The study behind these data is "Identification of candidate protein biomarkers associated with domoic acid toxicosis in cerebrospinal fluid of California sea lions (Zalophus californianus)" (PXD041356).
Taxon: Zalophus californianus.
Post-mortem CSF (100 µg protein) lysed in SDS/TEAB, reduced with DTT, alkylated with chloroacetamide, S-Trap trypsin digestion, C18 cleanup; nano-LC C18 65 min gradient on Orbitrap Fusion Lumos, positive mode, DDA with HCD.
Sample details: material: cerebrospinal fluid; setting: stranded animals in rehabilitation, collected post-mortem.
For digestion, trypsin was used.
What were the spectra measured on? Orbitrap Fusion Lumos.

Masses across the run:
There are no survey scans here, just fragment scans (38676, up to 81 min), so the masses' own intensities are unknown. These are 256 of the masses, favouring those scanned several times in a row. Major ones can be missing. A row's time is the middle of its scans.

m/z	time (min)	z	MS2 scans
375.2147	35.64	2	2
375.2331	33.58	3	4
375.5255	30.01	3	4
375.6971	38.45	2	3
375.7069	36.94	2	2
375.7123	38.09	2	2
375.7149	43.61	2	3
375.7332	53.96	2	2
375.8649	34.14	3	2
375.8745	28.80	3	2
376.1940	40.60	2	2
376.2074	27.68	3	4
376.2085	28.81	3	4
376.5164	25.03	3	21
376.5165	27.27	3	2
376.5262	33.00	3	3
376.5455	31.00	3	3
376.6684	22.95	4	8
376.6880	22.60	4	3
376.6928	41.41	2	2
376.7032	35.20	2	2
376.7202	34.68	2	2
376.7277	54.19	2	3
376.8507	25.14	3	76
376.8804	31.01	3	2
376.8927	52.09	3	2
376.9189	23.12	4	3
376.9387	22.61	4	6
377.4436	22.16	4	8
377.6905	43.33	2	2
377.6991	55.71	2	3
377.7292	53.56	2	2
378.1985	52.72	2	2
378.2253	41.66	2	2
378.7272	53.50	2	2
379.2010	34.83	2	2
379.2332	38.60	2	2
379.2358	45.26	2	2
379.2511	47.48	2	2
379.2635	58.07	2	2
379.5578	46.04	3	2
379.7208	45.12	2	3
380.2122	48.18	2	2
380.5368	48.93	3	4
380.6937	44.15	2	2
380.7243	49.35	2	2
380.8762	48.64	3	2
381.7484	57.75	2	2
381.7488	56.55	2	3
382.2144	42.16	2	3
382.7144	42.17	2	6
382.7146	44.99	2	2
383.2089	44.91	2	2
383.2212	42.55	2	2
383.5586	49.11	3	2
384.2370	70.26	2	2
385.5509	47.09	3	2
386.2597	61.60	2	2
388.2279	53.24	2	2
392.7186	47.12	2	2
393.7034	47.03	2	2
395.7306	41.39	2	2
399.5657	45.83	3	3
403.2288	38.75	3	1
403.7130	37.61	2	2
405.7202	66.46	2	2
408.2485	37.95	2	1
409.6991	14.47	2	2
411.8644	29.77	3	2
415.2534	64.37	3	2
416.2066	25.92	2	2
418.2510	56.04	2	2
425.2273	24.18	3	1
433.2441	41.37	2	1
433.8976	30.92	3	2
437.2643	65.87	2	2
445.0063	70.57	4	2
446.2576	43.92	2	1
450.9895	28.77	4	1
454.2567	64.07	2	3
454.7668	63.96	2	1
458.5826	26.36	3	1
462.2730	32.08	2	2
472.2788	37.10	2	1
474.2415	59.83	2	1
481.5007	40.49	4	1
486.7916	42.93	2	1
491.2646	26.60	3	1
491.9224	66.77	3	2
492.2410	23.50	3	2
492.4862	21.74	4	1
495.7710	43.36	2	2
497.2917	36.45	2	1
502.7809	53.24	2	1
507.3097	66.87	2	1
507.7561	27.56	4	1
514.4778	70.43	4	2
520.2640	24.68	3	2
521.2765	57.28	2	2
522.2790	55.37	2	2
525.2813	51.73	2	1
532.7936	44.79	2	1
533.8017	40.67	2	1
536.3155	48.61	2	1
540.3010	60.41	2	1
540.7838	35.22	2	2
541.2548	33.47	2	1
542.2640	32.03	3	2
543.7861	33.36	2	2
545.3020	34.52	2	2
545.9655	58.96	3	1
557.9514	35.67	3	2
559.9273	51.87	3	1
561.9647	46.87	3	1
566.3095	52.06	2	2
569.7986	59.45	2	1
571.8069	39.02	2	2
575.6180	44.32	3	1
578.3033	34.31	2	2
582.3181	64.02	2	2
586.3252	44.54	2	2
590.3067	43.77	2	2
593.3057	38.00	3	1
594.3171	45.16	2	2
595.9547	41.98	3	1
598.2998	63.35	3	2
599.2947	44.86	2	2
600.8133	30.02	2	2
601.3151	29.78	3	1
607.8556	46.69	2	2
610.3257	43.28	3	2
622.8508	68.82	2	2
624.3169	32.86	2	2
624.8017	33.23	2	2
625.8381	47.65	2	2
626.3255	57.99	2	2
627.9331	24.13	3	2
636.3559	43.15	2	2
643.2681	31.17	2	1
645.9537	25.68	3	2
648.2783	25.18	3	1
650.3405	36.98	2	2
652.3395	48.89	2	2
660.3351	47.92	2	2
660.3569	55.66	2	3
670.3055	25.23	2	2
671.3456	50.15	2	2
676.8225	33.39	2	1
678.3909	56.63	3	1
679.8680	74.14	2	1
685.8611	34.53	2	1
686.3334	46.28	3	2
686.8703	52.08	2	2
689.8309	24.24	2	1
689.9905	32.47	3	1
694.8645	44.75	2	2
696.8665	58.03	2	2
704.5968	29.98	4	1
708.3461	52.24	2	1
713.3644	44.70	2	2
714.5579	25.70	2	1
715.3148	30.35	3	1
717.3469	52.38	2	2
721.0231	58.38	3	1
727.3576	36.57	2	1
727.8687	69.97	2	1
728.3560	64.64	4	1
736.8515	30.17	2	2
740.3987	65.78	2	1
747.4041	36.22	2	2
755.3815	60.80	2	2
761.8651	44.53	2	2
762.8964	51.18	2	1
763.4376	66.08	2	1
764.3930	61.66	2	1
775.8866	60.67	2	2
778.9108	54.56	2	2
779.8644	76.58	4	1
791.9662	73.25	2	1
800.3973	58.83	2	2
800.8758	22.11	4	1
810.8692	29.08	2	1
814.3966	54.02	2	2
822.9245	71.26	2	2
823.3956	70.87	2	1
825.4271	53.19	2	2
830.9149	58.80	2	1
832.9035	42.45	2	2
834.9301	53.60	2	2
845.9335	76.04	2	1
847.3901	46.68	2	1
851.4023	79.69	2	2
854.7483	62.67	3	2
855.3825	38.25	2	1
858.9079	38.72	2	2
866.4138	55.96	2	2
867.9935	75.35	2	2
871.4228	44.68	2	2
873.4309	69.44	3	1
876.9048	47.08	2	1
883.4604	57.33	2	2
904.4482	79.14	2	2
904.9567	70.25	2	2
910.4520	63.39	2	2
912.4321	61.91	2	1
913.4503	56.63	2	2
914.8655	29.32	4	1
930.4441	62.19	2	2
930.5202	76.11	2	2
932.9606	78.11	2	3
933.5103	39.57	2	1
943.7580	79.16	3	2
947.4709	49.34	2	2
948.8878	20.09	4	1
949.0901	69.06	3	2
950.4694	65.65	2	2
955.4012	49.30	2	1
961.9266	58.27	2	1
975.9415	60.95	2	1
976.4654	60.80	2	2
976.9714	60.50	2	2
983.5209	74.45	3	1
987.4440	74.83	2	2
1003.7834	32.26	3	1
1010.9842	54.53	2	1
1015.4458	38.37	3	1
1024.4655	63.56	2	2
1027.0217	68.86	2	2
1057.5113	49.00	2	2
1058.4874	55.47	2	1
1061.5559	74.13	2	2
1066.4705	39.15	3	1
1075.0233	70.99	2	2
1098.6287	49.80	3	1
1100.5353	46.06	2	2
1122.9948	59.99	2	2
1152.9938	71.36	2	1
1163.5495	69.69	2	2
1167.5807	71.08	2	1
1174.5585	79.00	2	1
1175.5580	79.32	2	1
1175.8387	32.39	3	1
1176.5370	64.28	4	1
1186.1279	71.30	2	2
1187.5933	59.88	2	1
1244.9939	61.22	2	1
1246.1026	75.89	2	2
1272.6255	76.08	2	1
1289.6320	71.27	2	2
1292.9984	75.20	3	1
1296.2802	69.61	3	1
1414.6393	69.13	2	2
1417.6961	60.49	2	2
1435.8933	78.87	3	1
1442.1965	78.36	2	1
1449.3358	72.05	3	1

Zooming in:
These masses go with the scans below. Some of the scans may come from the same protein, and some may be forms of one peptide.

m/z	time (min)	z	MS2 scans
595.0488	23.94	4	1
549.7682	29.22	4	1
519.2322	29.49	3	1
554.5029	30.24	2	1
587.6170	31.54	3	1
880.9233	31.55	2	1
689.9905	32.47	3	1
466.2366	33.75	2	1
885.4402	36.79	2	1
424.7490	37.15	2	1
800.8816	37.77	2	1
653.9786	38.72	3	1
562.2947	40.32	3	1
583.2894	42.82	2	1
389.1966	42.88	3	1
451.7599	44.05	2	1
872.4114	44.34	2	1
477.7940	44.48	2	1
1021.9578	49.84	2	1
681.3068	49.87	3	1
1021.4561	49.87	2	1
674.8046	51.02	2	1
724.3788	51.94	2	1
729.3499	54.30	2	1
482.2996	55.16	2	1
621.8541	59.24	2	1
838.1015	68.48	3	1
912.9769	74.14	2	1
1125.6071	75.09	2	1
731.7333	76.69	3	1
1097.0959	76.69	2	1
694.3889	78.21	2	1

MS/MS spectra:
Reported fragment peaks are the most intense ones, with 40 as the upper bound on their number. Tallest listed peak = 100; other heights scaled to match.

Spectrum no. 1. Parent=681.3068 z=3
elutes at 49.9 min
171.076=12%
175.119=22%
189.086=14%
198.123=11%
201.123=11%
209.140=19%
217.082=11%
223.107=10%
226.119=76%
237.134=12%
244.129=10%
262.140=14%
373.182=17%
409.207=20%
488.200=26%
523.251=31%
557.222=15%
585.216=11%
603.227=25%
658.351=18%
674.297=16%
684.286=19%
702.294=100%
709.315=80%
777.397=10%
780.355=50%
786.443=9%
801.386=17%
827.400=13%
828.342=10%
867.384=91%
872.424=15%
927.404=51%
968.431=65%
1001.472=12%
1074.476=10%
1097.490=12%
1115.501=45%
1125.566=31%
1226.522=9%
Fragment annotation: 702.29 b6 | 867.38 y8 | 709.32 y6 | 226.12 b2-18 | 968.43 y9 | 927.40 b8 | 780.36 y7 | 1115.50 y10 | 523.25 y4 | 488.20 b4 | 603.23 b5 | 409.21 y3 | 684.29 b6-18 | 674.30 a6 | 262.14 y2 | 189.09 internal-TS | 171.08 internal-TS-18 | 1097.49 y10-18 | 585.22 b5-18 | 244.13 b2 | 1074.48 b9 | 1226.52 y11-17
Sequence: DKEDDVPQFTSAGENFDK, 0.99
Protein: Cytosol aminopeptidase (LAP3, A0A6J2DK15)

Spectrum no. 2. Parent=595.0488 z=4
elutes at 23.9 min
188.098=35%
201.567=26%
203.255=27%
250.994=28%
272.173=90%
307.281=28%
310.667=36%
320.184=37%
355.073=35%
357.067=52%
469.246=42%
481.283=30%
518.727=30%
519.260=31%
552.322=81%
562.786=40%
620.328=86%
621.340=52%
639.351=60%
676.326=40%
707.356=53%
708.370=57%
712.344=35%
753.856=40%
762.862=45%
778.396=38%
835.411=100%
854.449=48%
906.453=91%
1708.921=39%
Fragment annotation: 835.41 y8 | 906.45 y9 | 272.17 y2 | 620.33 y5 | 552.32 b6 | 639.35 b7 | 708.37 b8-18 | 707.36 y6 | 621.34 b7-18 | 854.45 b9 | 762.86 b16-18^2 | 469.25 b10-18^2 | 753.86 y15-17^2 | 676.33 y13^2 | 778.40 y7 | 320.18 b7^2 | 310.67 y5^2 | 481.28 b5
Sequence: AGRPVASSQTATDTQAGASPNHPR, 0.90
Protein: Neurocan core protein (NCAN, A0A6J2C5Y8)

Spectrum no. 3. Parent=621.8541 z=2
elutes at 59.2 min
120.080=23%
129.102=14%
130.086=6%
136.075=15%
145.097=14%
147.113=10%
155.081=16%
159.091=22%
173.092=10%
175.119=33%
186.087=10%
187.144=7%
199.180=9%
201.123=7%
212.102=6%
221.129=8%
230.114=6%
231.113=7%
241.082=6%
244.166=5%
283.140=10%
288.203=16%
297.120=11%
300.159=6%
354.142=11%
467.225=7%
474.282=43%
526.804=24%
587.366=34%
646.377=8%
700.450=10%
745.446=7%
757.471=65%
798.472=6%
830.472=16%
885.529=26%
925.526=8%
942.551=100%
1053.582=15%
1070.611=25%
Fragment annotation: 942.55 y8 | 757.47 y6 | 474.28 y3 | 587.37 y4 | 175.12 y1 | 885.53 y7 | 1070.61 y9 | 159.09 Imm-W | 288.20 y2 | 155.08 b2-18 | 1053.58 y9-17 | 145.10 a2 | 186.09 internal-QG | 283.14 b3-18 | 173.09 b2 | 700.45 y5 | 925.53 y8-17 | 230.11 internal-TQ | 212.10 internal-TQ-18
Sequence: ATQGQGLIWLR, 0.99
Protein: CD5 antigen-like (CD5L, A0A6J2ER94)

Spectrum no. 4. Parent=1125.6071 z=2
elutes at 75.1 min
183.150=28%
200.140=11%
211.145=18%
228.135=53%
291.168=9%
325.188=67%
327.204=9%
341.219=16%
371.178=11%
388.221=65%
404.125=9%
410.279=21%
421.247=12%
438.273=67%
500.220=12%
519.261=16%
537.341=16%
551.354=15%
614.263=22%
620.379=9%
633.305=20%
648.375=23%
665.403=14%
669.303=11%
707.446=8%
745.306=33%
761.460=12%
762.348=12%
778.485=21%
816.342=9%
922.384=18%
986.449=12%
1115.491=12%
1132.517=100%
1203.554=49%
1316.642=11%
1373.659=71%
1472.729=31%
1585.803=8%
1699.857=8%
Fragment annotation: 1132.52 y10 | 1373.66 y13 | 325.19 internal-NLP | 438.27 b4 | 388.22 y4 | 228.14 b2 | 1203.55 y11 | 745.31 internal-PLC[Carbamidomethyl]ENM | 1472.73 y14 | 183.15 internal-LP-28 | 648.38 b6-17 | 614.26 internal-PLC[Carbamidomethyl]EN | 410.28 a4 | 778.49 b7 | 633.31 y6 | 922.38 y8 | 211.15 internal-LP | 537.34 internal-PINLV | 341.22 b3 | 519.26 y5 | 551.35 b5 | 665.40 b6 | 761.46 b7-17 | 421.25 b4-17 | 762.35 y7 | 1115.49 y10-17 | 500.22 internal-PLC[Carbamidomethyl]E | 200.14 a2 | 371.18 internal-PLC[Carbamidomethyl] | 1316.64 y12 | 291.17 y3 | 327.20 internal-NLV | 404.13 internal-C[Carbamidomethyl]EN | 1585.80 y15 | 1699.86 y16
Sequence: LNLPINLVGLAPLC[Carbamidomethyl]ENMPSGK, 0.99
Protein: Cytosol aminopeptidase (LAP3, A0A6J2DK15)

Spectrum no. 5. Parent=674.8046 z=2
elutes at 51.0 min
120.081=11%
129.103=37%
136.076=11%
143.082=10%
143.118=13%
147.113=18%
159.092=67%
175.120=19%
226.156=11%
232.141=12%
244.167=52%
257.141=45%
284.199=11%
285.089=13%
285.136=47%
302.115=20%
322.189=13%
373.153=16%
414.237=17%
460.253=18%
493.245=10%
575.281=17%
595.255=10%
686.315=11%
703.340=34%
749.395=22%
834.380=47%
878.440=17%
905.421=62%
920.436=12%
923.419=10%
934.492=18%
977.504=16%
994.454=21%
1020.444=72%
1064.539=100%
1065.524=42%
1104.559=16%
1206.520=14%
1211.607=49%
Fragment annotation: 1020.44 y9 | 159.09 Imm-W | 905.42 y8 | 834.38 y7 | 703.34 y6 | 175.12 y1 | 460.25 y4 | 575.28 y5 | 373.15 internal-AWD | 1206.52 y10 | 232.14 y2 | 686.32 y6-17 | 143.08 b2 | 595.26 y10-17^2
Sequence: AAWDAMQDEVGR, 0.99
Protein: Optic atrophy 3 protein isoform X1 (OPA3, A0A6J2EYH1)
Another precursor seems to contribute: HFSVEGQLEFR (2+, m/z 674.84): 285.14 b2 | 322.19 y2 | 749.40 y6 | 878.44 y7 | 977.50 y8 | 1064.54 y9 | 1211.61 y10

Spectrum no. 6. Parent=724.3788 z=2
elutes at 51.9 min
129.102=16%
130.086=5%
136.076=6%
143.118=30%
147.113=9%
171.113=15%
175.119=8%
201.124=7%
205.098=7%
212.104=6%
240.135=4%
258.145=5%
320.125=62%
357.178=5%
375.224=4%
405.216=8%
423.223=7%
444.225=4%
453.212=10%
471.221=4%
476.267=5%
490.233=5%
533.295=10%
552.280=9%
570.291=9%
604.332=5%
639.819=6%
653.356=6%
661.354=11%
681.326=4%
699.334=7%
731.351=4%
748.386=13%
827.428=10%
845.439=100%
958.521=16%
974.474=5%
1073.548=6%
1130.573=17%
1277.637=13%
Fragment annotation: 845.44 y9 | 320.13 internal-FGD | 143.12 a2 | 1130.57 y12 | 129.10 y1-18 | 958.52 y10 | 171.11 b2 | 748.39 y8 | 1277.64 y13 | 661.35 y7 | 827.43 y9-18 | 533.30 y5 | 147.11 y1 | 201.12 internal-TV | 205.10 internal-FG | 423.22 y9^2 | 1073.55 y11 | 490.23 b5 | 130.09 y1-17 | 258.15 y2-18 | 604.33 y6 | 375.22 y3 | 471.22 internal-PSGAGT
Sequence: AVFGDLPSGAGTVEK, 0.99
Protein: Aldose 1-epimerase (GALM, A0A6J2FER5)

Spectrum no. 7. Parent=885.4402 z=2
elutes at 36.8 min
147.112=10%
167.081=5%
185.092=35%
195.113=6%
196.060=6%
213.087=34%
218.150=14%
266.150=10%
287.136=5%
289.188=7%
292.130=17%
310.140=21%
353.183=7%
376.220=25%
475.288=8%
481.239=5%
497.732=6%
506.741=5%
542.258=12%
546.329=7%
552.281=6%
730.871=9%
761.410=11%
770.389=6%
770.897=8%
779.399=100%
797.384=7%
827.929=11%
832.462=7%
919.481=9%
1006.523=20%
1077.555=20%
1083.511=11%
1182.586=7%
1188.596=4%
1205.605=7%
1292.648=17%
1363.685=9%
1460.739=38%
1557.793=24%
Fragment annotation: 779.40 y17^2 | 1460.74 y16 | 185.09 a2 | 213.09 b2 | 376.22 y4 | 1557.79 y17 | 310.14 b3 | 1006.52 y11 | 1077.56 y12 | 1292.65 y14 | 292.13 b3-18 | 218.15 y2 | 542.26 internal-PASQAS | 827.93 y18^2 | 761.41 y8 | 147.11 y1 | 266.15 internal-PPA | 1363.69 y15 | 919.48 y10 | 730.87 y16^2 | 770.90 y17-18^2+i | 475.29 y5 | 353.18 internal-PPAS | 546.33 y6 | 1205.61 y13 | 832.46 y9 | 289.19 y3 | 770.39 y17-18^2 | 195.11 internal-PP | 552.28 internal-PPASQA | 481.24 internal-PPASQ | 287.14 internal-ASQ | 1188.60 y13-17
Sequence: DPPPASQASSASQAVSAAK, 0.99
Protein: Optic atrophy 3 protein isoform X1 (OPA3, A0A6J2EYH1)

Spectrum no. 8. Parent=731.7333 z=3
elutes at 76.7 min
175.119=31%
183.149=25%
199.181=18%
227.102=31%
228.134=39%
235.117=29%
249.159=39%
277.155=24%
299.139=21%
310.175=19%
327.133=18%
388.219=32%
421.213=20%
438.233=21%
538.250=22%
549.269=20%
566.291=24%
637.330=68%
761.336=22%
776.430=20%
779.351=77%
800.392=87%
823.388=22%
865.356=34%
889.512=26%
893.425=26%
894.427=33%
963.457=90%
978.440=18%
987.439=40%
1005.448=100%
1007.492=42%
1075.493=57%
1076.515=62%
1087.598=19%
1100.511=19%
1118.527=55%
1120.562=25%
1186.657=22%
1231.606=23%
Compared with scan 4, the neutral mass is about 57.02 Da lighter. The peaks in common include scan 4's b2 and y4. Moved by the same mass: that scan's y8 to 865.36, y10 to 1075.49.
Fragment annotation: 1075.49 y10 | 228.13 b2 | 865.36 y8 | 388.22 y4 | 538.25 y10^2 | 978.44 y9
Sequence: LNLPINLVGLAPLCENMPSGK, 0.90
Protein: Cytosol aminopeptidase (LAP3, A0A6J2DK15)

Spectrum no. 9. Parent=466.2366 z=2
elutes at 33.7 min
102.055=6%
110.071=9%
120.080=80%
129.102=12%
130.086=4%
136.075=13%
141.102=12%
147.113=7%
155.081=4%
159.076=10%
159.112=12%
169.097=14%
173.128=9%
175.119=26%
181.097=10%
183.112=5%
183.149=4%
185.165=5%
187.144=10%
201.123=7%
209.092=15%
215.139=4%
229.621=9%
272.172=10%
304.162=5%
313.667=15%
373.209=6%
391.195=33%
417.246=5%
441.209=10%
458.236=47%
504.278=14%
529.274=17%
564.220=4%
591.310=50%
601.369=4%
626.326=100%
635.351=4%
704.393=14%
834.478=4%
Fragment annotation: 626.33 y6 | 120.08 Imm-F | 458.24 y4 | 175.12 y1 | 529.27 y5 | 313.67 y6^2 | 169.10 internal-PA | 141.10 internal-PA-28 | 159.08 b2 | 441.21 y4-17 | 229.62 y4^2 | 102.06 Imm-E | 304.16 y2 | 155.08 internal-PG
Sequence: TGFPAPGER, 0.99
Protein: Neurocan core protein (NCAN, A0A6J2C5Y8)

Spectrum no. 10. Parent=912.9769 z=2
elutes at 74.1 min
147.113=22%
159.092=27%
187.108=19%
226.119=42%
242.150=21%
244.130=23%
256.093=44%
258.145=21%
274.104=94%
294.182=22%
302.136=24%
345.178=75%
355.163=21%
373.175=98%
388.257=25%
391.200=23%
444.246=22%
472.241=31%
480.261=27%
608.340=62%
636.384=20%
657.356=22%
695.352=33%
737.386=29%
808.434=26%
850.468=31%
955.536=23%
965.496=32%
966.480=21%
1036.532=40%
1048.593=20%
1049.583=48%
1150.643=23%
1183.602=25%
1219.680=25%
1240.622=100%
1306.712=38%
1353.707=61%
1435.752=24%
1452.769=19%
Fragment annotation: 1240.62 y11 | 373.18 b4 | 274.10 b3 | 345.18 a4 | 608.34 y5 | 1353.71 y12 | 256.09 b3-18 | 1036.53 y9 | 965.50 y8 | 472.24 b5 | 850.47 y7 | 737.39 y6 | 388.26 y3 | 1183.60 y10 | 1435.75 y13-17 | 302.14 internal-SDV | 147.11 y1 | 444.25 a5 | 355.16 b4-18 | 258.15 y2-17 | 242.15 internal-LQ | 1452.77 y13
Sequence: ASDVVLGFADLEGYLQK, 0.99
Protein: Aldose 1-epimerase (GALM, A0A6J2FER5)

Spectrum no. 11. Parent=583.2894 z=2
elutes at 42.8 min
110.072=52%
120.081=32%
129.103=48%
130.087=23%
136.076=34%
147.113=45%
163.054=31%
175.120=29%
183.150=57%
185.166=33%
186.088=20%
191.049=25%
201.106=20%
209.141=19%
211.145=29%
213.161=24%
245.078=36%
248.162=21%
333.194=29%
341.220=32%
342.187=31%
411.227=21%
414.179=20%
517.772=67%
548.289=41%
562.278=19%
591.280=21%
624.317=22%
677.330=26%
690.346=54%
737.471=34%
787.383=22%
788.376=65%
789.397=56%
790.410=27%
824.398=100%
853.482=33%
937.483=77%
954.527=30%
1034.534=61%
Fragment annotation: 824.40 y6 | 937.48 y7 | 517.77 y8^2 | 1034.53 y8 | 183.15 internal-PL-28 | 110.07 Imm-H | 129.10 y1-18 | 147.11 y1 | 548.29 y4 | 136.08 Imm-Y | 120.08 Imm-F | 342.19 b3 | 211.15 internal-PL | 677.33 y5 | 130.09 y1-17 | 624.32 internal-PLFEH | 787.38 internal-PLFEHY | 248.16 y2 | 411.23 y3 | 414.18 internal-FEH | 201.11 a2
Sequence: MPLFEHYTK, 0.99
Protein: Cytosol aminopeptidase (LAP3, A0A6J2DK15)

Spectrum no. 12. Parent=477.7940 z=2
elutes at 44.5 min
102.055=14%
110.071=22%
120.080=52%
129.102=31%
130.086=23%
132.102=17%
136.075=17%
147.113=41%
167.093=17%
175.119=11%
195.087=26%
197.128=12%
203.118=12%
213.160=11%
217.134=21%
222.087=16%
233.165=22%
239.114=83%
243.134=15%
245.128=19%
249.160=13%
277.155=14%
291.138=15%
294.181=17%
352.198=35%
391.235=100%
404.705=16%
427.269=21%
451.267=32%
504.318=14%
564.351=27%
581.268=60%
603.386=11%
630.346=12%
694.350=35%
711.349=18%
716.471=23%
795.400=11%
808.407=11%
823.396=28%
Fragment annotation: 391.24 y3 | 239.11 b2 | 120.08 Imm-F | 147.11 y1 | 352.20 b3 | 451.27 b4 | 129.10 y1-18 | 564.35 b5 | 130.09 y1-17 | 716.47 y6 | 110.07 Imm-H | 427.27 y7^2 | 217.13 b4-18^2 | 245.13 internal-PF | 294.18 y2 | 504.32 y4 | 277.16 y2-17 | 603.39 y5 | 213.16 internal-IV
Sequence: THIVIPFK, 0.99
Protein: Amyloid beta precursor like protein 2 (APLP2, A0A6J2BZI1)

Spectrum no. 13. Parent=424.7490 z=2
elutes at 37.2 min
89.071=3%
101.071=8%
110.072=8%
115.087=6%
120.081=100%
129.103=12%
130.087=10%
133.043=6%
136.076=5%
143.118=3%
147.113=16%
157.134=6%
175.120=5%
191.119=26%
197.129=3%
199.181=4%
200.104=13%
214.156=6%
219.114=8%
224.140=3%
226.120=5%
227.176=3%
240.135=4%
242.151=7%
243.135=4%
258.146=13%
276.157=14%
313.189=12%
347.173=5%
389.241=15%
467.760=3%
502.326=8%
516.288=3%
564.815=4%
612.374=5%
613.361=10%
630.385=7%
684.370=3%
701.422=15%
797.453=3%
Fragment annotation: 120.08 Imm-F | 191.12 a2 | 147.11 y1 | 389.24 y3 | 701.42 y6 | 276.16 y2 | 258.15 y2-18 | 200.10 internal-AQ | 129.10 y1-18 | 313.19 internal-AQI | 613.36 y5-17 | 130.09 y1-17 | 502.33 y4 | 101.07 Imm-Q | 219.11 b2 | 630.39 y5 | 242.15 internal-QI | 214.16 internal-QI-28 | 612.37 y5-18 | 347.17 b3 | 243.14 internal-IE | 199.18 internal-II-28 | 684.37 b6-18 | 227.18 internal-II
Sequence: FAQIIEK, 0.98
Protein: Cytosol aminopeptidase (LAP3, A0A6J2DK15)

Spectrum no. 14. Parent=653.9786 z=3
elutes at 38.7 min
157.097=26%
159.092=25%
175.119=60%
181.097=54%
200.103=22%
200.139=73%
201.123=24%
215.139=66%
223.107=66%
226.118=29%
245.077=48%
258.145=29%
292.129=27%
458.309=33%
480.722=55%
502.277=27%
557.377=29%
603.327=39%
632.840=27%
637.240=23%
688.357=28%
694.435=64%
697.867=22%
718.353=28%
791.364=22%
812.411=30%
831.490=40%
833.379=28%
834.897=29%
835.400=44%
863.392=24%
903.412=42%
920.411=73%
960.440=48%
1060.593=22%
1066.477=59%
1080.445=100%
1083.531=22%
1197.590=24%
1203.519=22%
Fragment annotation: 694.44 y6 | 175.12 y1 | 835.40 y14^2+i | 831.49 y7 | 458.31 y4 | 834.90 y14^2 | 557.38 y5 | 688.36 y12-18^2 | 292.13 b2 | 632.84 y11^2 | 1060.59 y9
Sequence: YQC[Carbamidomethyl]DEGFTQHHVAVIR, 0.99
Protein: Neurocan core protein (NCAN, A0A6J2C5Y8)
Another precursor seems to contribute: NLC[Carbamidomethyl]SDDTPMVR (2+, m/z 654.29): 502.28 y4 | 603.33 y5 | 718.35 y6 | 833.38 y7 | 920.41 y8 | 1080.45 y9

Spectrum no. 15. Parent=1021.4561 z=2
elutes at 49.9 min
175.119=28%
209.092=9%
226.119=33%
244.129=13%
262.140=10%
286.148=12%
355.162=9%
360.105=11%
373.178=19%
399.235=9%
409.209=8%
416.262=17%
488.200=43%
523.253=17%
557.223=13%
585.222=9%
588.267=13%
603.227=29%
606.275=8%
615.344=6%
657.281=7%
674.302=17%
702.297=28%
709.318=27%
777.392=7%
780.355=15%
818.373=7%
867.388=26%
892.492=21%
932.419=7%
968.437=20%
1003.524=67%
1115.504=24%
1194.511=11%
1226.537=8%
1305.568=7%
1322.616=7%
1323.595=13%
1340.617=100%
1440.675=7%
Same neutral mass as scan 1, in a different charge state and at about the same time. Shared peaks include scan 1's y2, y3, y4, y6, y7, y8, y9 and y10.
Fragment annotation: 1340.62 y12 | 488.20 b4 | 226.12 b2-18 | 603.23 b5 | 702.30 b6 | 709.32 y6 | 867.39 y8 | 1115.50 y10 | 968.44 y9 | 674.30 a6 | 523.25 y4 | 780.36 y7 | 1323.60 y12-17 | 588.27 b10^2 | 244.13 b2 | 360.11 internal-EDD | 262.14 y2 | 585.22 b5-18 | 355.16 b3-18 | 1226.54 y11-17 | 409.21 y3 | 1322.62 y12-18
Sequence: DKEDDVPQFTSAGENFDK, 0.99
Protein: Cytosol aminopeptidase (LAP3, A0A6J2DK15)

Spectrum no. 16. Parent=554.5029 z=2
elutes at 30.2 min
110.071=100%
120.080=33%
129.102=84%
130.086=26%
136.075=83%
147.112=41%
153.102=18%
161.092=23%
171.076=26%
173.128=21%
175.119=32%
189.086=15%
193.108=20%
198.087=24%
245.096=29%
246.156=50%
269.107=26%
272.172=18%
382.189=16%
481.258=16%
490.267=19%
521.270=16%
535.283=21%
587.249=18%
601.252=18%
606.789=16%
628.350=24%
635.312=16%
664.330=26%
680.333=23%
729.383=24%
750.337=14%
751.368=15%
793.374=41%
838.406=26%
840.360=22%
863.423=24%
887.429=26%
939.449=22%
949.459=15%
Fragment annotation: no ion series assigned
Sequence: unassigned

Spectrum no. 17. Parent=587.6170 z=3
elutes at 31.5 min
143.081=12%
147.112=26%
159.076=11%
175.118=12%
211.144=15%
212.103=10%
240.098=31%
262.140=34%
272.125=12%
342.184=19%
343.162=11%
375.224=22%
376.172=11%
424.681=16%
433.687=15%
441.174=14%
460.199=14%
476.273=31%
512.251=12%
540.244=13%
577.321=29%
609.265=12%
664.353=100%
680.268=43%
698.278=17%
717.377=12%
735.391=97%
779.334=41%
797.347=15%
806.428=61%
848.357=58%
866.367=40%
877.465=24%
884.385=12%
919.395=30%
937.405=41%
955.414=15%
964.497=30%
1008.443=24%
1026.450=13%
Fragment annotation: 664.35 y6 | 735.39 y7 | 806.43 y8 | 680.27 b6-18 | 937.41 b9-18 | 779.33 b7-18 | 866.37 b8-18 | 262.14 y2 | 240.10 b2-18 | 476.27 y4 | 964.50 y10 | 577.32 y5 | 147.11 y1 | 877.47 y9 | 1008.44 b10-18 | 375.22 y3 | 698.28 b6 | 797.35 b7 | 433.69 b8-18^2 | 955.41 b9 | 441.17 internal-STHD | 1026.45 b10 | 540.24 b11-18^2 | 884.39 b8 | 717.38 y7-18 | 143.08 internal-AA | 159.08 internal-SA
Sequence: EQSTHDVSAAASTTIDK, 0.99
Protein: Neurocan core protein (NCAN, A0A6J2C5Y8)

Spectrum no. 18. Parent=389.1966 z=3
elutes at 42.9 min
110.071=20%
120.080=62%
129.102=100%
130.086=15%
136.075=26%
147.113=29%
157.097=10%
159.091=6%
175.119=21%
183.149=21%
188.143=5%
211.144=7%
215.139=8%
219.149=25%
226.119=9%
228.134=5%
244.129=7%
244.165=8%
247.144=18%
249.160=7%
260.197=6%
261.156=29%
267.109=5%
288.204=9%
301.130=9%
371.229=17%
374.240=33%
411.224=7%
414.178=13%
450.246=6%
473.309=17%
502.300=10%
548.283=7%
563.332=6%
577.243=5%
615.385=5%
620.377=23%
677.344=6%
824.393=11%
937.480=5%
The same neutral mass as scan 11, in a different charge state and at about the same time. The peaks in common include that scan's y1, y3, y4, y6 and y7.
Fragment annotation: 129.10 y1-18 | 120.08 Imm-F | 147.11 y1 | 136.08 Imm-Y | 110.07 Imm-H | 130.09 y1-17 | 414.18 internal-FEH | 824.39 y6 | 548.28 y4 | 411.22 y3 | 937.48 y7 | 577.24 internal-FEHY
Sequence: MPLFEHYTK, 0.99
Protein: Cytosol aminopeptidase (LAP3, A0A6J2DK15)

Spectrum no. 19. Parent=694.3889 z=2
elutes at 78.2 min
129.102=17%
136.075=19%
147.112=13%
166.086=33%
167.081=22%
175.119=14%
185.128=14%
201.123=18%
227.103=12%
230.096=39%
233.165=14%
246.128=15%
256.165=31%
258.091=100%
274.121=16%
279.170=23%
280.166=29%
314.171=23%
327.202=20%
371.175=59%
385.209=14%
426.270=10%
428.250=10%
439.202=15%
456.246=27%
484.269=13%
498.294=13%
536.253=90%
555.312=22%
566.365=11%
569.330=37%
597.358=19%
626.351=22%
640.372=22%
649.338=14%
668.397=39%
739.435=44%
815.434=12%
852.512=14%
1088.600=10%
Fragment annotation: 536.25 y4 | 371.18 internal-LPC[Carbamidomethyl] | 739.44 b8 | 668.40 b7 | 569.33 b6 | 166.09 y1 | 256.17 b3 | 456.25 b5 | 279.17 y2 | 314.17 internal-LAE | 327.20 b4 | 439.20 y3 | 649.34 y5 | 385.21 internal-ALAE | 852.51 b9 | 428.25 a5
Sequence: AALAELVALPC[Carbamidomethyl]LF, 0.99
Protein: Neurocan core protein (NCAN, A0A6J2C5Y8)

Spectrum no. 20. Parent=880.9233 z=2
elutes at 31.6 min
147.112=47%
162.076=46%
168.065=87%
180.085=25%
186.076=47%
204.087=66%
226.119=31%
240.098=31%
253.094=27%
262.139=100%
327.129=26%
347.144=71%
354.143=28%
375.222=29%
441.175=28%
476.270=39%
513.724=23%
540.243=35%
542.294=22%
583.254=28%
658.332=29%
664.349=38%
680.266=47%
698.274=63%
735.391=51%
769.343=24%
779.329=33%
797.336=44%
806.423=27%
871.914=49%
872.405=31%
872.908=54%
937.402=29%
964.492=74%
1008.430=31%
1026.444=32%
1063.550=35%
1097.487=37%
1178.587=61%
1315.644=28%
Same neutral mass as scan 17, at another charge and at about the same time. Recurring here: that scan's y1, y2, y3, y4, y6, y7, y8 and y10.
Fragment annotation: 262.14 y2 | 964.49 y10 | 698.27 b6 | 1178.59 y12 | 872.91 p-17^2+i | 735.39 y7 | 871.91 p-18^2 | 680.27 b6-18 | 147.11 y1 | 797.34 b7 | 476.27 y4 | 664.35 y6 | 1097.49 b11 | 540.24 b11-18^2 | 1063.55 y11 | 779.33 b7-18 | 1026.44 b10 | 240.10 b2-18 | 1008.43 b10-18 | 872.41 p-17^2 | 937.40 b9-18 | 375.22 y3 | 658.33 y13^2 | 441.18 internal-STHD | 1315.64 y13 | 806.42 y8 | 253.09 internal-HD | 327.13 b3-18 | 769.34 a7 | 513.72 b10^2
Sequence: EQSTHDVSAAASTTIDK, 0.99
Protein: Neurocan core protein (NCAN, A0A6J2C5Y8)

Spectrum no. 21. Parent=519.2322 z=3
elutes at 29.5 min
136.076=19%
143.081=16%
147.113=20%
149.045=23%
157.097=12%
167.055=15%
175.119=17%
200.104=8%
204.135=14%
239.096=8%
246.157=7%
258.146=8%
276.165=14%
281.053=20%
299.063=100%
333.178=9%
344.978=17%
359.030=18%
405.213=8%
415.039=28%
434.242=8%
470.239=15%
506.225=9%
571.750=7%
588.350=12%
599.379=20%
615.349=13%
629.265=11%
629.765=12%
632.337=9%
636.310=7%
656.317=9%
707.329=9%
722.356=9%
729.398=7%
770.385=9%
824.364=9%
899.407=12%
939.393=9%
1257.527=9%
Fragment annotation: 147.11 y1 | 143.08 b2 | 470.24 y4 | 204.14 y2 | 629.77 y10^2+i | 899.41 y7 | 629.27 y10^2 | 1257.53 y10 | 656.32 y5 | 333.18 y3 | 200.10 b3 | 571.75 y9^2
Sequence: AAGVDDQENWHEGK, 0.99
Protein: Cytosol aminopeptidase (LAP3, A0A6J2DK15)

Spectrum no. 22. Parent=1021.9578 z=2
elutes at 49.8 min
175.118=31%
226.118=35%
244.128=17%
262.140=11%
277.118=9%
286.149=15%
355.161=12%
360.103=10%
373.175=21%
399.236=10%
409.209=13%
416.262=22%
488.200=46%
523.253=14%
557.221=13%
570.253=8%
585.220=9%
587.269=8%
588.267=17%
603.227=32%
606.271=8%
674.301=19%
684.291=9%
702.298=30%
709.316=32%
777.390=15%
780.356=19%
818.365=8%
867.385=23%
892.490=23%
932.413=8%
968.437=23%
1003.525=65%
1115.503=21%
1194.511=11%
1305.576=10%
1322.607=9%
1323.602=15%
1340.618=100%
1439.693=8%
Fragment annotation: 1340.62 y12 | 488.20 b4 | 226.12 b2-18 | 603.23 b5 | 709.32 y6 | 702.30 b6 | 968.44 y9 | 867.39 y8 | 1115.50 y10 | 373.18 b3 | 780.36 y7 | 674.30 a6 | 244.13 b2 | 588.27 b10^2 | 1323.60 y12-17 | 523.25 y4 | 409.21 y3 | 355.16 b3-18 | 262.14 y2 | 360.10 internal-EDD | 684.29 b6-18 | 585.22 b5-18 | 1322.61 y12-18 | 1439.69 y13
Sequence: DKEDDVPQFTSAGENFDK isolated at M+1, 0.99
Protein: Cytosol aminopeptidase (LAP3, A0A6J2DK15)

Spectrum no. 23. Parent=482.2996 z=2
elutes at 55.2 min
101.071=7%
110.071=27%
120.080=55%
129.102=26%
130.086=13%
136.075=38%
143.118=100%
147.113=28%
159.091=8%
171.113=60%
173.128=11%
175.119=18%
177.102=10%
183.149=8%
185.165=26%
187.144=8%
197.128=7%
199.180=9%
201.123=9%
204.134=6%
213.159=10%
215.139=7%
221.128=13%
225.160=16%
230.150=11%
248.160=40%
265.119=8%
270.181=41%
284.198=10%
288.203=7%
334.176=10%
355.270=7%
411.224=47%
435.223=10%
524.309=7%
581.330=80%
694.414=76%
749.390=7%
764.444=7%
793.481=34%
Fragment annotation: 143.12 a2 | 581.33 y5 | 694.41 y6 | 171.11 b2 | 411.22 y3 | 270.18 b3 | 248.16 y2 | 136.08 Imm-Y | 793.48 y7 | 147.11 y1 | 129.10 y1-18 | 185.17 internal-LV-28 | 130.09 y1-17 | 230.15 y2-18 | 284.20 internal-LGI | 435.22 internal-GIYT | 213.16 internal-LV | 334.18 internal-GIY | 265.12 internal-YT | 524.31 y4
Sequence: GLVLGIYTK, 0.99
Protein: Cytosol aminopeptidase (LAP3, A0A6J2DK15)

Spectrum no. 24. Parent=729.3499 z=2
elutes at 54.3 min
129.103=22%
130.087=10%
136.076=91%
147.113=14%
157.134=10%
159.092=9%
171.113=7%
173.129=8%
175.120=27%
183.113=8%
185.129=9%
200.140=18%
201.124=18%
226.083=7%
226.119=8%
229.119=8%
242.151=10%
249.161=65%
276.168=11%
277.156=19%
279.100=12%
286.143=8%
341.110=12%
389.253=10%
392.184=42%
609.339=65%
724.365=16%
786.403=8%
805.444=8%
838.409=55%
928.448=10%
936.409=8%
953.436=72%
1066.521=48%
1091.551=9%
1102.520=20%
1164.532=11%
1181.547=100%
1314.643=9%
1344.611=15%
Fragment annotation: 1181.55 y10 | 136.08 Imm-Y | 953.44 y8 | 249.16 a2 | 609.34 y5 | 838.41 y7 | 1066.52 y9 | 392.18 b3 | 175.12 y1 | 277.16 b2 | 201.12 internal-DL-28 | 724.37 y6 | 1344.61 y11 | 279.10 internal-YD | 1164.53 b10-18 | 276.17 y2 | 389.25 y3 | 229.12 internal-DL | 936.41 y8-17
Sequence: LYDLDNDGYITR, 0.99
Protein: Neuronal calcium sensor 1 (NCS1, A0A6J2F1B7)

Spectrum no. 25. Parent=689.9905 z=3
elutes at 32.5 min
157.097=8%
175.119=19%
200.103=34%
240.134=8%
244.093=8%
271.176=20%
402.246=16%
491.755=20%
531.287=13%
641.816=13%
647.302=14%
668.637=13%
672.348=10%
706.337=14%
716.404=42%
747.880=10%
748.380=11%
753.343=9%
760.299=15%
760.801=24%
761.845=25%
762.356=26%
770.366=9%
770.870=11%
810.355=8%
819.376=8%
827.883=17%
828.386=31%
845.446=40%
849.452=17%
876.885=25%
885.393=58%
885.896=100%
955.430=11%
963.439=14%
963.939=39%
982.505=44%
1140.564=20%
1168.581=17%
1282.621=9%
Relative to scan 21, this peptide measures about 512.27 Da heavier. Shared peaks include that scan's b3. Moved by the same mass, divided by the ion's charge: scan 21's y2 to 716.40 (y6 here), y3 to 845.45 (y7 here), y4 to 982.51 (y8 here), y5 to 1168.58 (y9 here), y9^2 to 827.88 (y13^2 here).
Fragment annotation: 885.90 y14^2+i | 885.39 y14^2 | 982.51 y8 | 716.40 y6 | 845.45 y7 | 200.10 b3 | 828.39 y13^2+i | 876.89 y14-17^2 | 271.18 y2-17 | 491.76 y8^2 | 175.12 y1 | 1168.58 y9 | 827.88 y13^2 | 402.25 y3 | 706.34 y11^2 | 963.44 y16^2 | 531.29 y4 | 641.82 y10^2 | 770.87 y12^2+i | 1282.62 y10 | 770.37 y12^2 | 244.09 internal-DQ | 157.10 internal-GV
Sequence: AAGVDDQENWHEGKENIR, 0.99
Protein: Cytosol aminopeptidase (LAP3, A0A6J2DK15)

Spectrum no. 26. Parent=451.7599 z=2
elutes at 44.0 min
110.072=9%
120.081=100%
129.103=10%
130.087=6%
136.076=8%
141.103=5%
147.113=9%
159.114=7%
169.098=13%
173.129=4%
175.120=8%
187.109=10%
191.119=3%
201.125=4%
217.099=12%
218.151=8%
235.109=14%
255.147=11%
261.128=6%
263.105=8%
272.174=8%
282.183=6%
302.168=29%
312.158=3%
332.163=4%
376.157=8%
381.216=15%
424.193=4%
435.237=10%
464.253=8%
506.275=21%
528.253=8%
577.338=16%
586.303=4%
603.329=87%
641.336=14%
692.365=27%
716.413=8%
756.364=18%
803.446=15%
Fragment annotation: 603.33 y5 | 302.17 y5^2 | 506.28 y4 | 803.45 y7 | 235.11 internal-AY | 169.10 b2-18 | 255.15 y2-17 | 187.11 b2 | 435.24 y3 | 716.41 y6 | 136.08 Imm-Y | 272.17 y2 | 175.12 y1 | 159.11 a2 | 282.18 b3-18 | 332.16 internal-PAY | 173.13 internal-SL-28 | 586.30 y5-17 | 201.13 internal-SL
Sequence: VSLPAYPR, 0.99
Protein: Neurocan core protein (NCAN, A0A6J2C5Y8)

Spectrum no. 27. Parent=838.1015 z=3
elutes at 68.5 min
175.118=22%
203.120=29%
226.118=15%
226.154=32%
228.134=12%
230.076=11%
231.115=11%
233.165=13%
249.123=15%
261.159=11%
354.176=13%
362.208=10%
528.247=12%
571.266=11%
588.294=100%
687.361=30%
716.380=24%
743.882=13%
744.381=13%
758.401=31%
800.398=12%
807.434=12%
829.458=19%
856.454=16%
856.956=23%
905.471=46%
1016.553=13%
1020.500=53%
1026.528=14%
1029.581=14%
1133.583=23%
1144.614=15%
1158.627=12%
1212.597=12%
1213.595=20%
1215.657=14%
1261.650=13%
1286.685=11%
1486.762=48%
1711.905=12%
Fragment annotation: 588.29 y5 | 1020.50 y9 | 1486.76 y13 | 905.47 y8 | 226.15 internal-PK | 758.40 y7 | 687.36 y6 | 203.12 a2 | 1133.58 y10 | 856.96 y15^2+i | 175.12 y1 | 856.45 y15^2 | 226.12 internal-PQ | 1261.65 y11 | 744.38 y13^2+i | 354.18 internal-PQQ | 743.88 y13^2 | 800.40 b7 | 1711.91 y15 | 228.13 internal-NL | 230.08 internal-DN | 571.27 y5-17 | 231.12 b2
Sequence: VMDNLNLPKPQQIDFAVPANMR isolated at M+1, 0.98
Protein: Persulfide dioxygenase ETHE1, mitochondrial (ETHE1, A0A6J2EYM7)

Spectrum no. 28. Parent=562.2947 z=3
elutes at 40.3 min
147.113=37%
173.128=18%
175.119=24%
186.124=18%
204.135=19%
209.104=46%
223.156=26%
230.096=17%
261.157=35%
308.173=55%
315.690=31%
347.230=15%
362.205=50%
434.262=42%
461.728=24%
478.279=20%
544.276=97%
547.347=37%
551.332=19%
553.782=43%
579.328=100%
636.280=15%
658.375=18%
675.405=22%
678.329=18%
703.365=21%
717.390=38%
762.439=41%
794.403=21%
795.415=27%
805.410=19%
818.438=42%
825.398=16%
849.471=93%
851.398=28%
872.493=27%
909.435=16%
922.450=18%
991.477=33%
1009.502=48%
Fragment annotation: 579.33 b6 | 849.47 y8 | 308.17 b3 | 1009.50 y9 | 209.10 b2 | 553.78 y10^2 | 434.26 y4 | 762.44 y7 | 547.35 y5 | 147.11 y1 | 675.41 y6 | 478.28 b5 | 551.33 a6 | 658.38 b7-18 | 347.23 y3
Sequence: AHVIGTPC[Carbamidomethyl]SSQISSLK, 0.99
Protein: Oligodendrocyte-myelin glycoprotein (OMG, A0A6J2FNS9)

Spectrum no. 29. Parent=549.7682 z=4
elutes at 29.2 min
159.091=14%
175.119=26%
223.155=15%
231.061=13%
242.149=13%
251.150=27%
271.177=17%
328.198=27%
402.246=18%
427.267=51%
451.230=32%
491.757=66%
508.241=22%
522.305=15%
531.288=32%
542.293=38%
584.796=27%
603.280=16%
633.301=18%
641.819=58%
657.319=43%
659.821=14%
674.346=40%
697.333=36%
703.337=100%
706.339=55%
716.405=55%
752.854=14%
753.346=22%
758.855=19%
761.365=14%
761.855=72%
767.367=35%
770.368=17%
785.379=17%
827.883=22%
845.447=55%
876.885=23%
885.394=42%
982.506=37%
Compared with scan 25, this peptide measures about 128.09 Da heavier. Recurring here: scan 25's y7, y8, y8^2, y10^2, y11^2, y12^2, y13^2 and y14^2. Moved by the same mass: scan 25's b3 to 328.20 (b4 here).
Fragment annotation: 761.86 y12-17^2 | 491.76 y8^2 | 641.82 y10^2 | 845.45 y7 | 706.34 y11^2 | 716.41 y6 | 427.27 b5 | 657.32 b7 | 885.39 y14^2 | 542.29 b6 | 982.51 y8 | 697.33 y11-18^2 | 767.37 b8-18 | 531.29 y4 | 584.80 y9^2 | 328.20 b4 | 175.12 y1 | 876.89 y14-17^2 | 827.88 y13^2 | 402.25 y3 | 633.30 y10-17^2 | 770.37 y12^2 | 785.38 b8 | 271.18 b3 | 761.37 y12-18^2 | 159.09 Imm-W | 231.06 internal-DD
Sequence: KAAGVDDQENWHEGKENIR, 0.99
Protein: Cytosol aminopeptidase (LAP3, A0A6J2DK15)

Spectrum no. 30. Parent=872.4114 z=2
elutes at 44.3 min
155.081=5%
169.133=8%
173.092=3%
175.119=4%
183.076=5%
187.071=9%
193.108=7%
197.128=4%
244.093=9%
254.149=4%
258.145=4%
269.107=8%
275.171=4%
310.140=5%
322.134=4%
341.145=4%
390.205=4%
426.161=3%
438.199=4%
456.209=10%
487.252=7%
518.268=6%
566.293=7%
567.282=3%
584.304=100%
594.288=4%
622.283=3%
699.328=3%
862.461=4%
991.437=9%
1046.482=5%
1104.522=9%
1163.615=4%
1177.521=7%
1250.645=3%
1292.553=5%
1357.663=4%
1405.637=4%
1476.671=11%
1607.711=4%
Fragment annotation: 584.30 y5 | 187.07 internal-GE | 991.44 y8 | 244.09 internal-DQ | 1104.52 y9 | 169.13 internal-PV-28 | 487.25 y4 | 566.29 y5-18 | 183.08 b2-18 | 310.14 internal-DPP | 155.08 internal-GP | 1357.66 y12 | 254.15 internal-GPV | 197.13 internal-PV | 275.17 y2 | 438.20 internal-PPDQ | 258.15 y2-17 | 341.15 internal-PDQ | 567.28 y5-17 | 699.33 y6 | 173.09 a2 | 622.28 b7-18 | 426.16 b5-18
Sequence: EAGEGPVLYEDPPDQK, 0.99
Protein: DNA repair nuclease/redox regulator APEX1 (APEX1, A0A6J2B4J4)
Another precursor seems to contribute: HMALDMGNEIDTQNR (2+, m/z 872.90): 175.12 y1 | 269.11 b2 | 518.27 y4 | 1046.48 y9 | 1177.52 y10 | 1292.55 y11 | 1405.64 y12 | 1476.67 y13 | 1607.71 y14

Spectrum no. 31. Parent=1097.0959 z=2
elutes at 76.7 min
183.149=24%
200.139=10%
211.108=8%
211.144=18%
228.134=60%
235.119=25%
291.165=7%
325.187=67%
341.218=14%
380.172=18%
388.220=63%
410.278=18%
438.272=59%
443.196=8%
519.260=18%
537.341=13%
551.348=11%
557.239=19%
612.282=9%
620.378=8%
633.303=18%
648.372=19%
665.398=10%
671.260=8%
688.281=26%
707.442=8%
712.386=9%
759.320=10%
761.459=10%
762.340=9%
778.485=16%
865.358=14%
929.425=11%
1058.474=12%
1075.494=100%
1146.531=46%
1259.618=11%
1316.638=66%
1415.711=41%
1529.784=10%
Same neutral mass as scan 8, in a different charge state and at about the same time. Shared peaks include scan 8's b2, y4, y8 and y10.
Fragment annotation: 1075.49 y10 | 325.19 internal-NLP | 1316.64 y13 | 388.22 y4 | 228.13 b2 | 438.27 b4 | 1146.53 y11 | 1415.71 y14 | 688.28 internal-PLCENM | 183.15 internal-LP-28 | 557.24 internal-PLCEN | 648.37 b6-17 | 633.30 y6 | 519.26 y5 | 211.14 internal-LP | 410.28 a4 | 778.49 b7 | 341.22 b3 | 865.36 y8 | 537.34 internal-PINLV | 1058.47 y10-17 | 1259.62 y12 | 200.14 a2 | 665.40 b6 | 761.46 b7-17 | 762.34 y7 | 443.20 internal-PLCE | 211.11 b2-17 | 291.17 y3
Sequence: LNLPINLVGLAPLCENMPSGK, 0.99
Protein: Cytosol aminopeptidase (LAP3, A0A6J2DK15)

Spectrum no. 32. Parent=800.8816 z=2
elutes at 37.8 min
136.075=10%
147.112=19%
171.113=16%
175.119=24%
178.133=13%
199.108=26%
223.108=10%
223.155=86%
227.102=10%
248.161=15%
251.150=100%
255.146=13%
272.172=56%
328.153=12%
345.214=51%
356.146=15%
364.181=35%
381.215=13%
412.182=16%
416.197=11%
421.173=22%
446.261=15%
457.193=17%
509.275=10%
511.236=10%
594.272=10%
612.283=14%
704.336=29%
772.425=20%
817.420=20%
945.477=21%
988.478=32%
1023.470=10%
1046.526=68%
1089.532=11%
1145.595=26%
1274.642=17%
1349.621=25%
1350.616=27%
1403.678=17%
Fragment annotation: 251.15 b2 | 223.16 a2 | 345.21 y3 | 364.18 b3-18 | 988.48 y9 | 1350.62 y12+i | 199.11 internal-TP | 1349.62 y12 | 147.11 y1 | 171.11 internal-TP-28 | 412.18 internal-PANE | 248.16 y2 | 446.26 y4 | 612.28 b5 | 328.15 internal-ETP | 1089.53 y10 | 1023.47 b9 | 511.24 b4 | 594.27 b5-18
Sequence: HLMETPANEMTPTK isolated at M+1, 0.99
Protein: Cytosol aminopeptidase (LAP3, A0A6J2DK15)

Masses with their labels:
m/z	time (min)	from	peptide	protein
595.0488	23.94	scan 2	AGRPVASSQTATDTQAGASPNHPR	NCAN
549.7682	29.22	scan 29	KAAGVDDQENWHEGKENIR	LAP3
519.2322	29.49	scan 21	AAGVDDQENWHEGK	LAP3
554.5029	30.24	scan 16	unknown	-
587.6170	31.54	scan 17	EQSTHDVSAAASTTIDK	NCAN
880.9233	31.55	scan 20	EQSTHDVSAAASTTIDK	NCAN
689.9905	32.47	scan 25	AAGVDDQENWHEGKENIR	LAP3
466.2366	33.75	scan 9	TGFPAPGER	NCAN
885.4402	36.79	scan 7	DPPPASQASSASQAVSAAK	OPA3
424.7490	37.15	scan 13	FAQIIEK	LAP3
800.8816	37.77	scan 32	HLMETPANEMTPTK isolated at M+1	LAP3
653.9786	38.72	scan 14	YQC[Carbamidomethyl]DEGFTQHHVAVIR	NCAN
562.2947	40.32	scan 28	AHVIGTPC[Carbamidomethyl]SSQISSLK	OMG
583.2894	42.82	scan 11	MPLFEHYTK	LAP3
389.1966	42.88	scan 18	MPLFEHYTK	LAP3
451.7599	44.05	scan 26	VSLPAYPR	NCAN
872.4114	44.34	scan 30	EAGEGPVLYEDPPDQK	APEX1
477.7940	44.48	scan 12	THIVIPFK	APLP2
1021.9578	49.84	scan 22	DKEDDVPQFTSAGENFDK isolated at M+1	LAP3
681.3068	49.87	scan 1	DKEDDVPQFTSAGENFDK	LAP3
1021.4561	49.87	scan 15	DKEDDVPQFTSAGENFDK	LAP3
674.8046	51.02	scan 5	AAWDAMQDEVGR	OPA3
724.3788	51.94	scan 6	AVFGDLPSGAGTVEK	GALM
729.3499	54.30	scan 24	LYDLDNDGYITR	NCS1
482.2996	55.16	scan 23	GLVLGIYTK	LAP3
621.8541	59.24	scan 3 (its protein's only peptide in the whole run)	ATQGQGLIWLR	CD5L (rests on one peptide)
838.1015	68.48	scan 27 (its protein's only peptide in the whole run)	VMDNLNLPKPQQIDFAVPANMR isolated at M+1	ETHE1 (rests on one peptide)
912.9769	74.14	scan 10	ASDVVLGFADLEGYLQK	GALM
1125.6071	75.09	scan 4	LNLPINLVGLAPLC[Carbamidomethyl]ENMPSGK	LAP3
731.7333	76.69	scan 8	LNLPINLVGLAPLCENMPSGK	LAP3
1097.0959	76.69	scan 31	LNLPINLVGLAPLCENMPSGK	LAP3
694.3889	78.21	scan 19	AALAELVALPC[Carbamidomethyl]LF	NCAN

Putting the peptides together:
- Scans 1, 4, 8, 11, 13, 15, 18, 21, 22, 23, 25, 29, 31 and 32: 9 peptides of Cytosol aminopeptidase (LAP3, A0A6J2DK15). These scans cover residues 35-61, 104-122, 201-221, 322-342 and 432-440 of its 519 residues.
- Scans 2, 9, 14, 17, 19, 20 and 26: 6 peptides of Neurocan core protein (NCAN, A0A6J2C5Y8). These scans cover residues 23-39, 53-65, 115-122, 346-354, 724-747 and 1287-1302 of its 1366 residues.
- Scans 5 and 7: 2 peptides of Optic atrophy 3 protein isoform X1 (OPA3, A0A6J2EYH1). These scans cover residues 117-128 and 167-185 of its 192 residues.
- Scans 6 and 10: 2 peptides of Aldose 1-epimerase (GALM, A0A6J2FER5). These scans cover residues 7-21 and 52-68 of its 342 residues.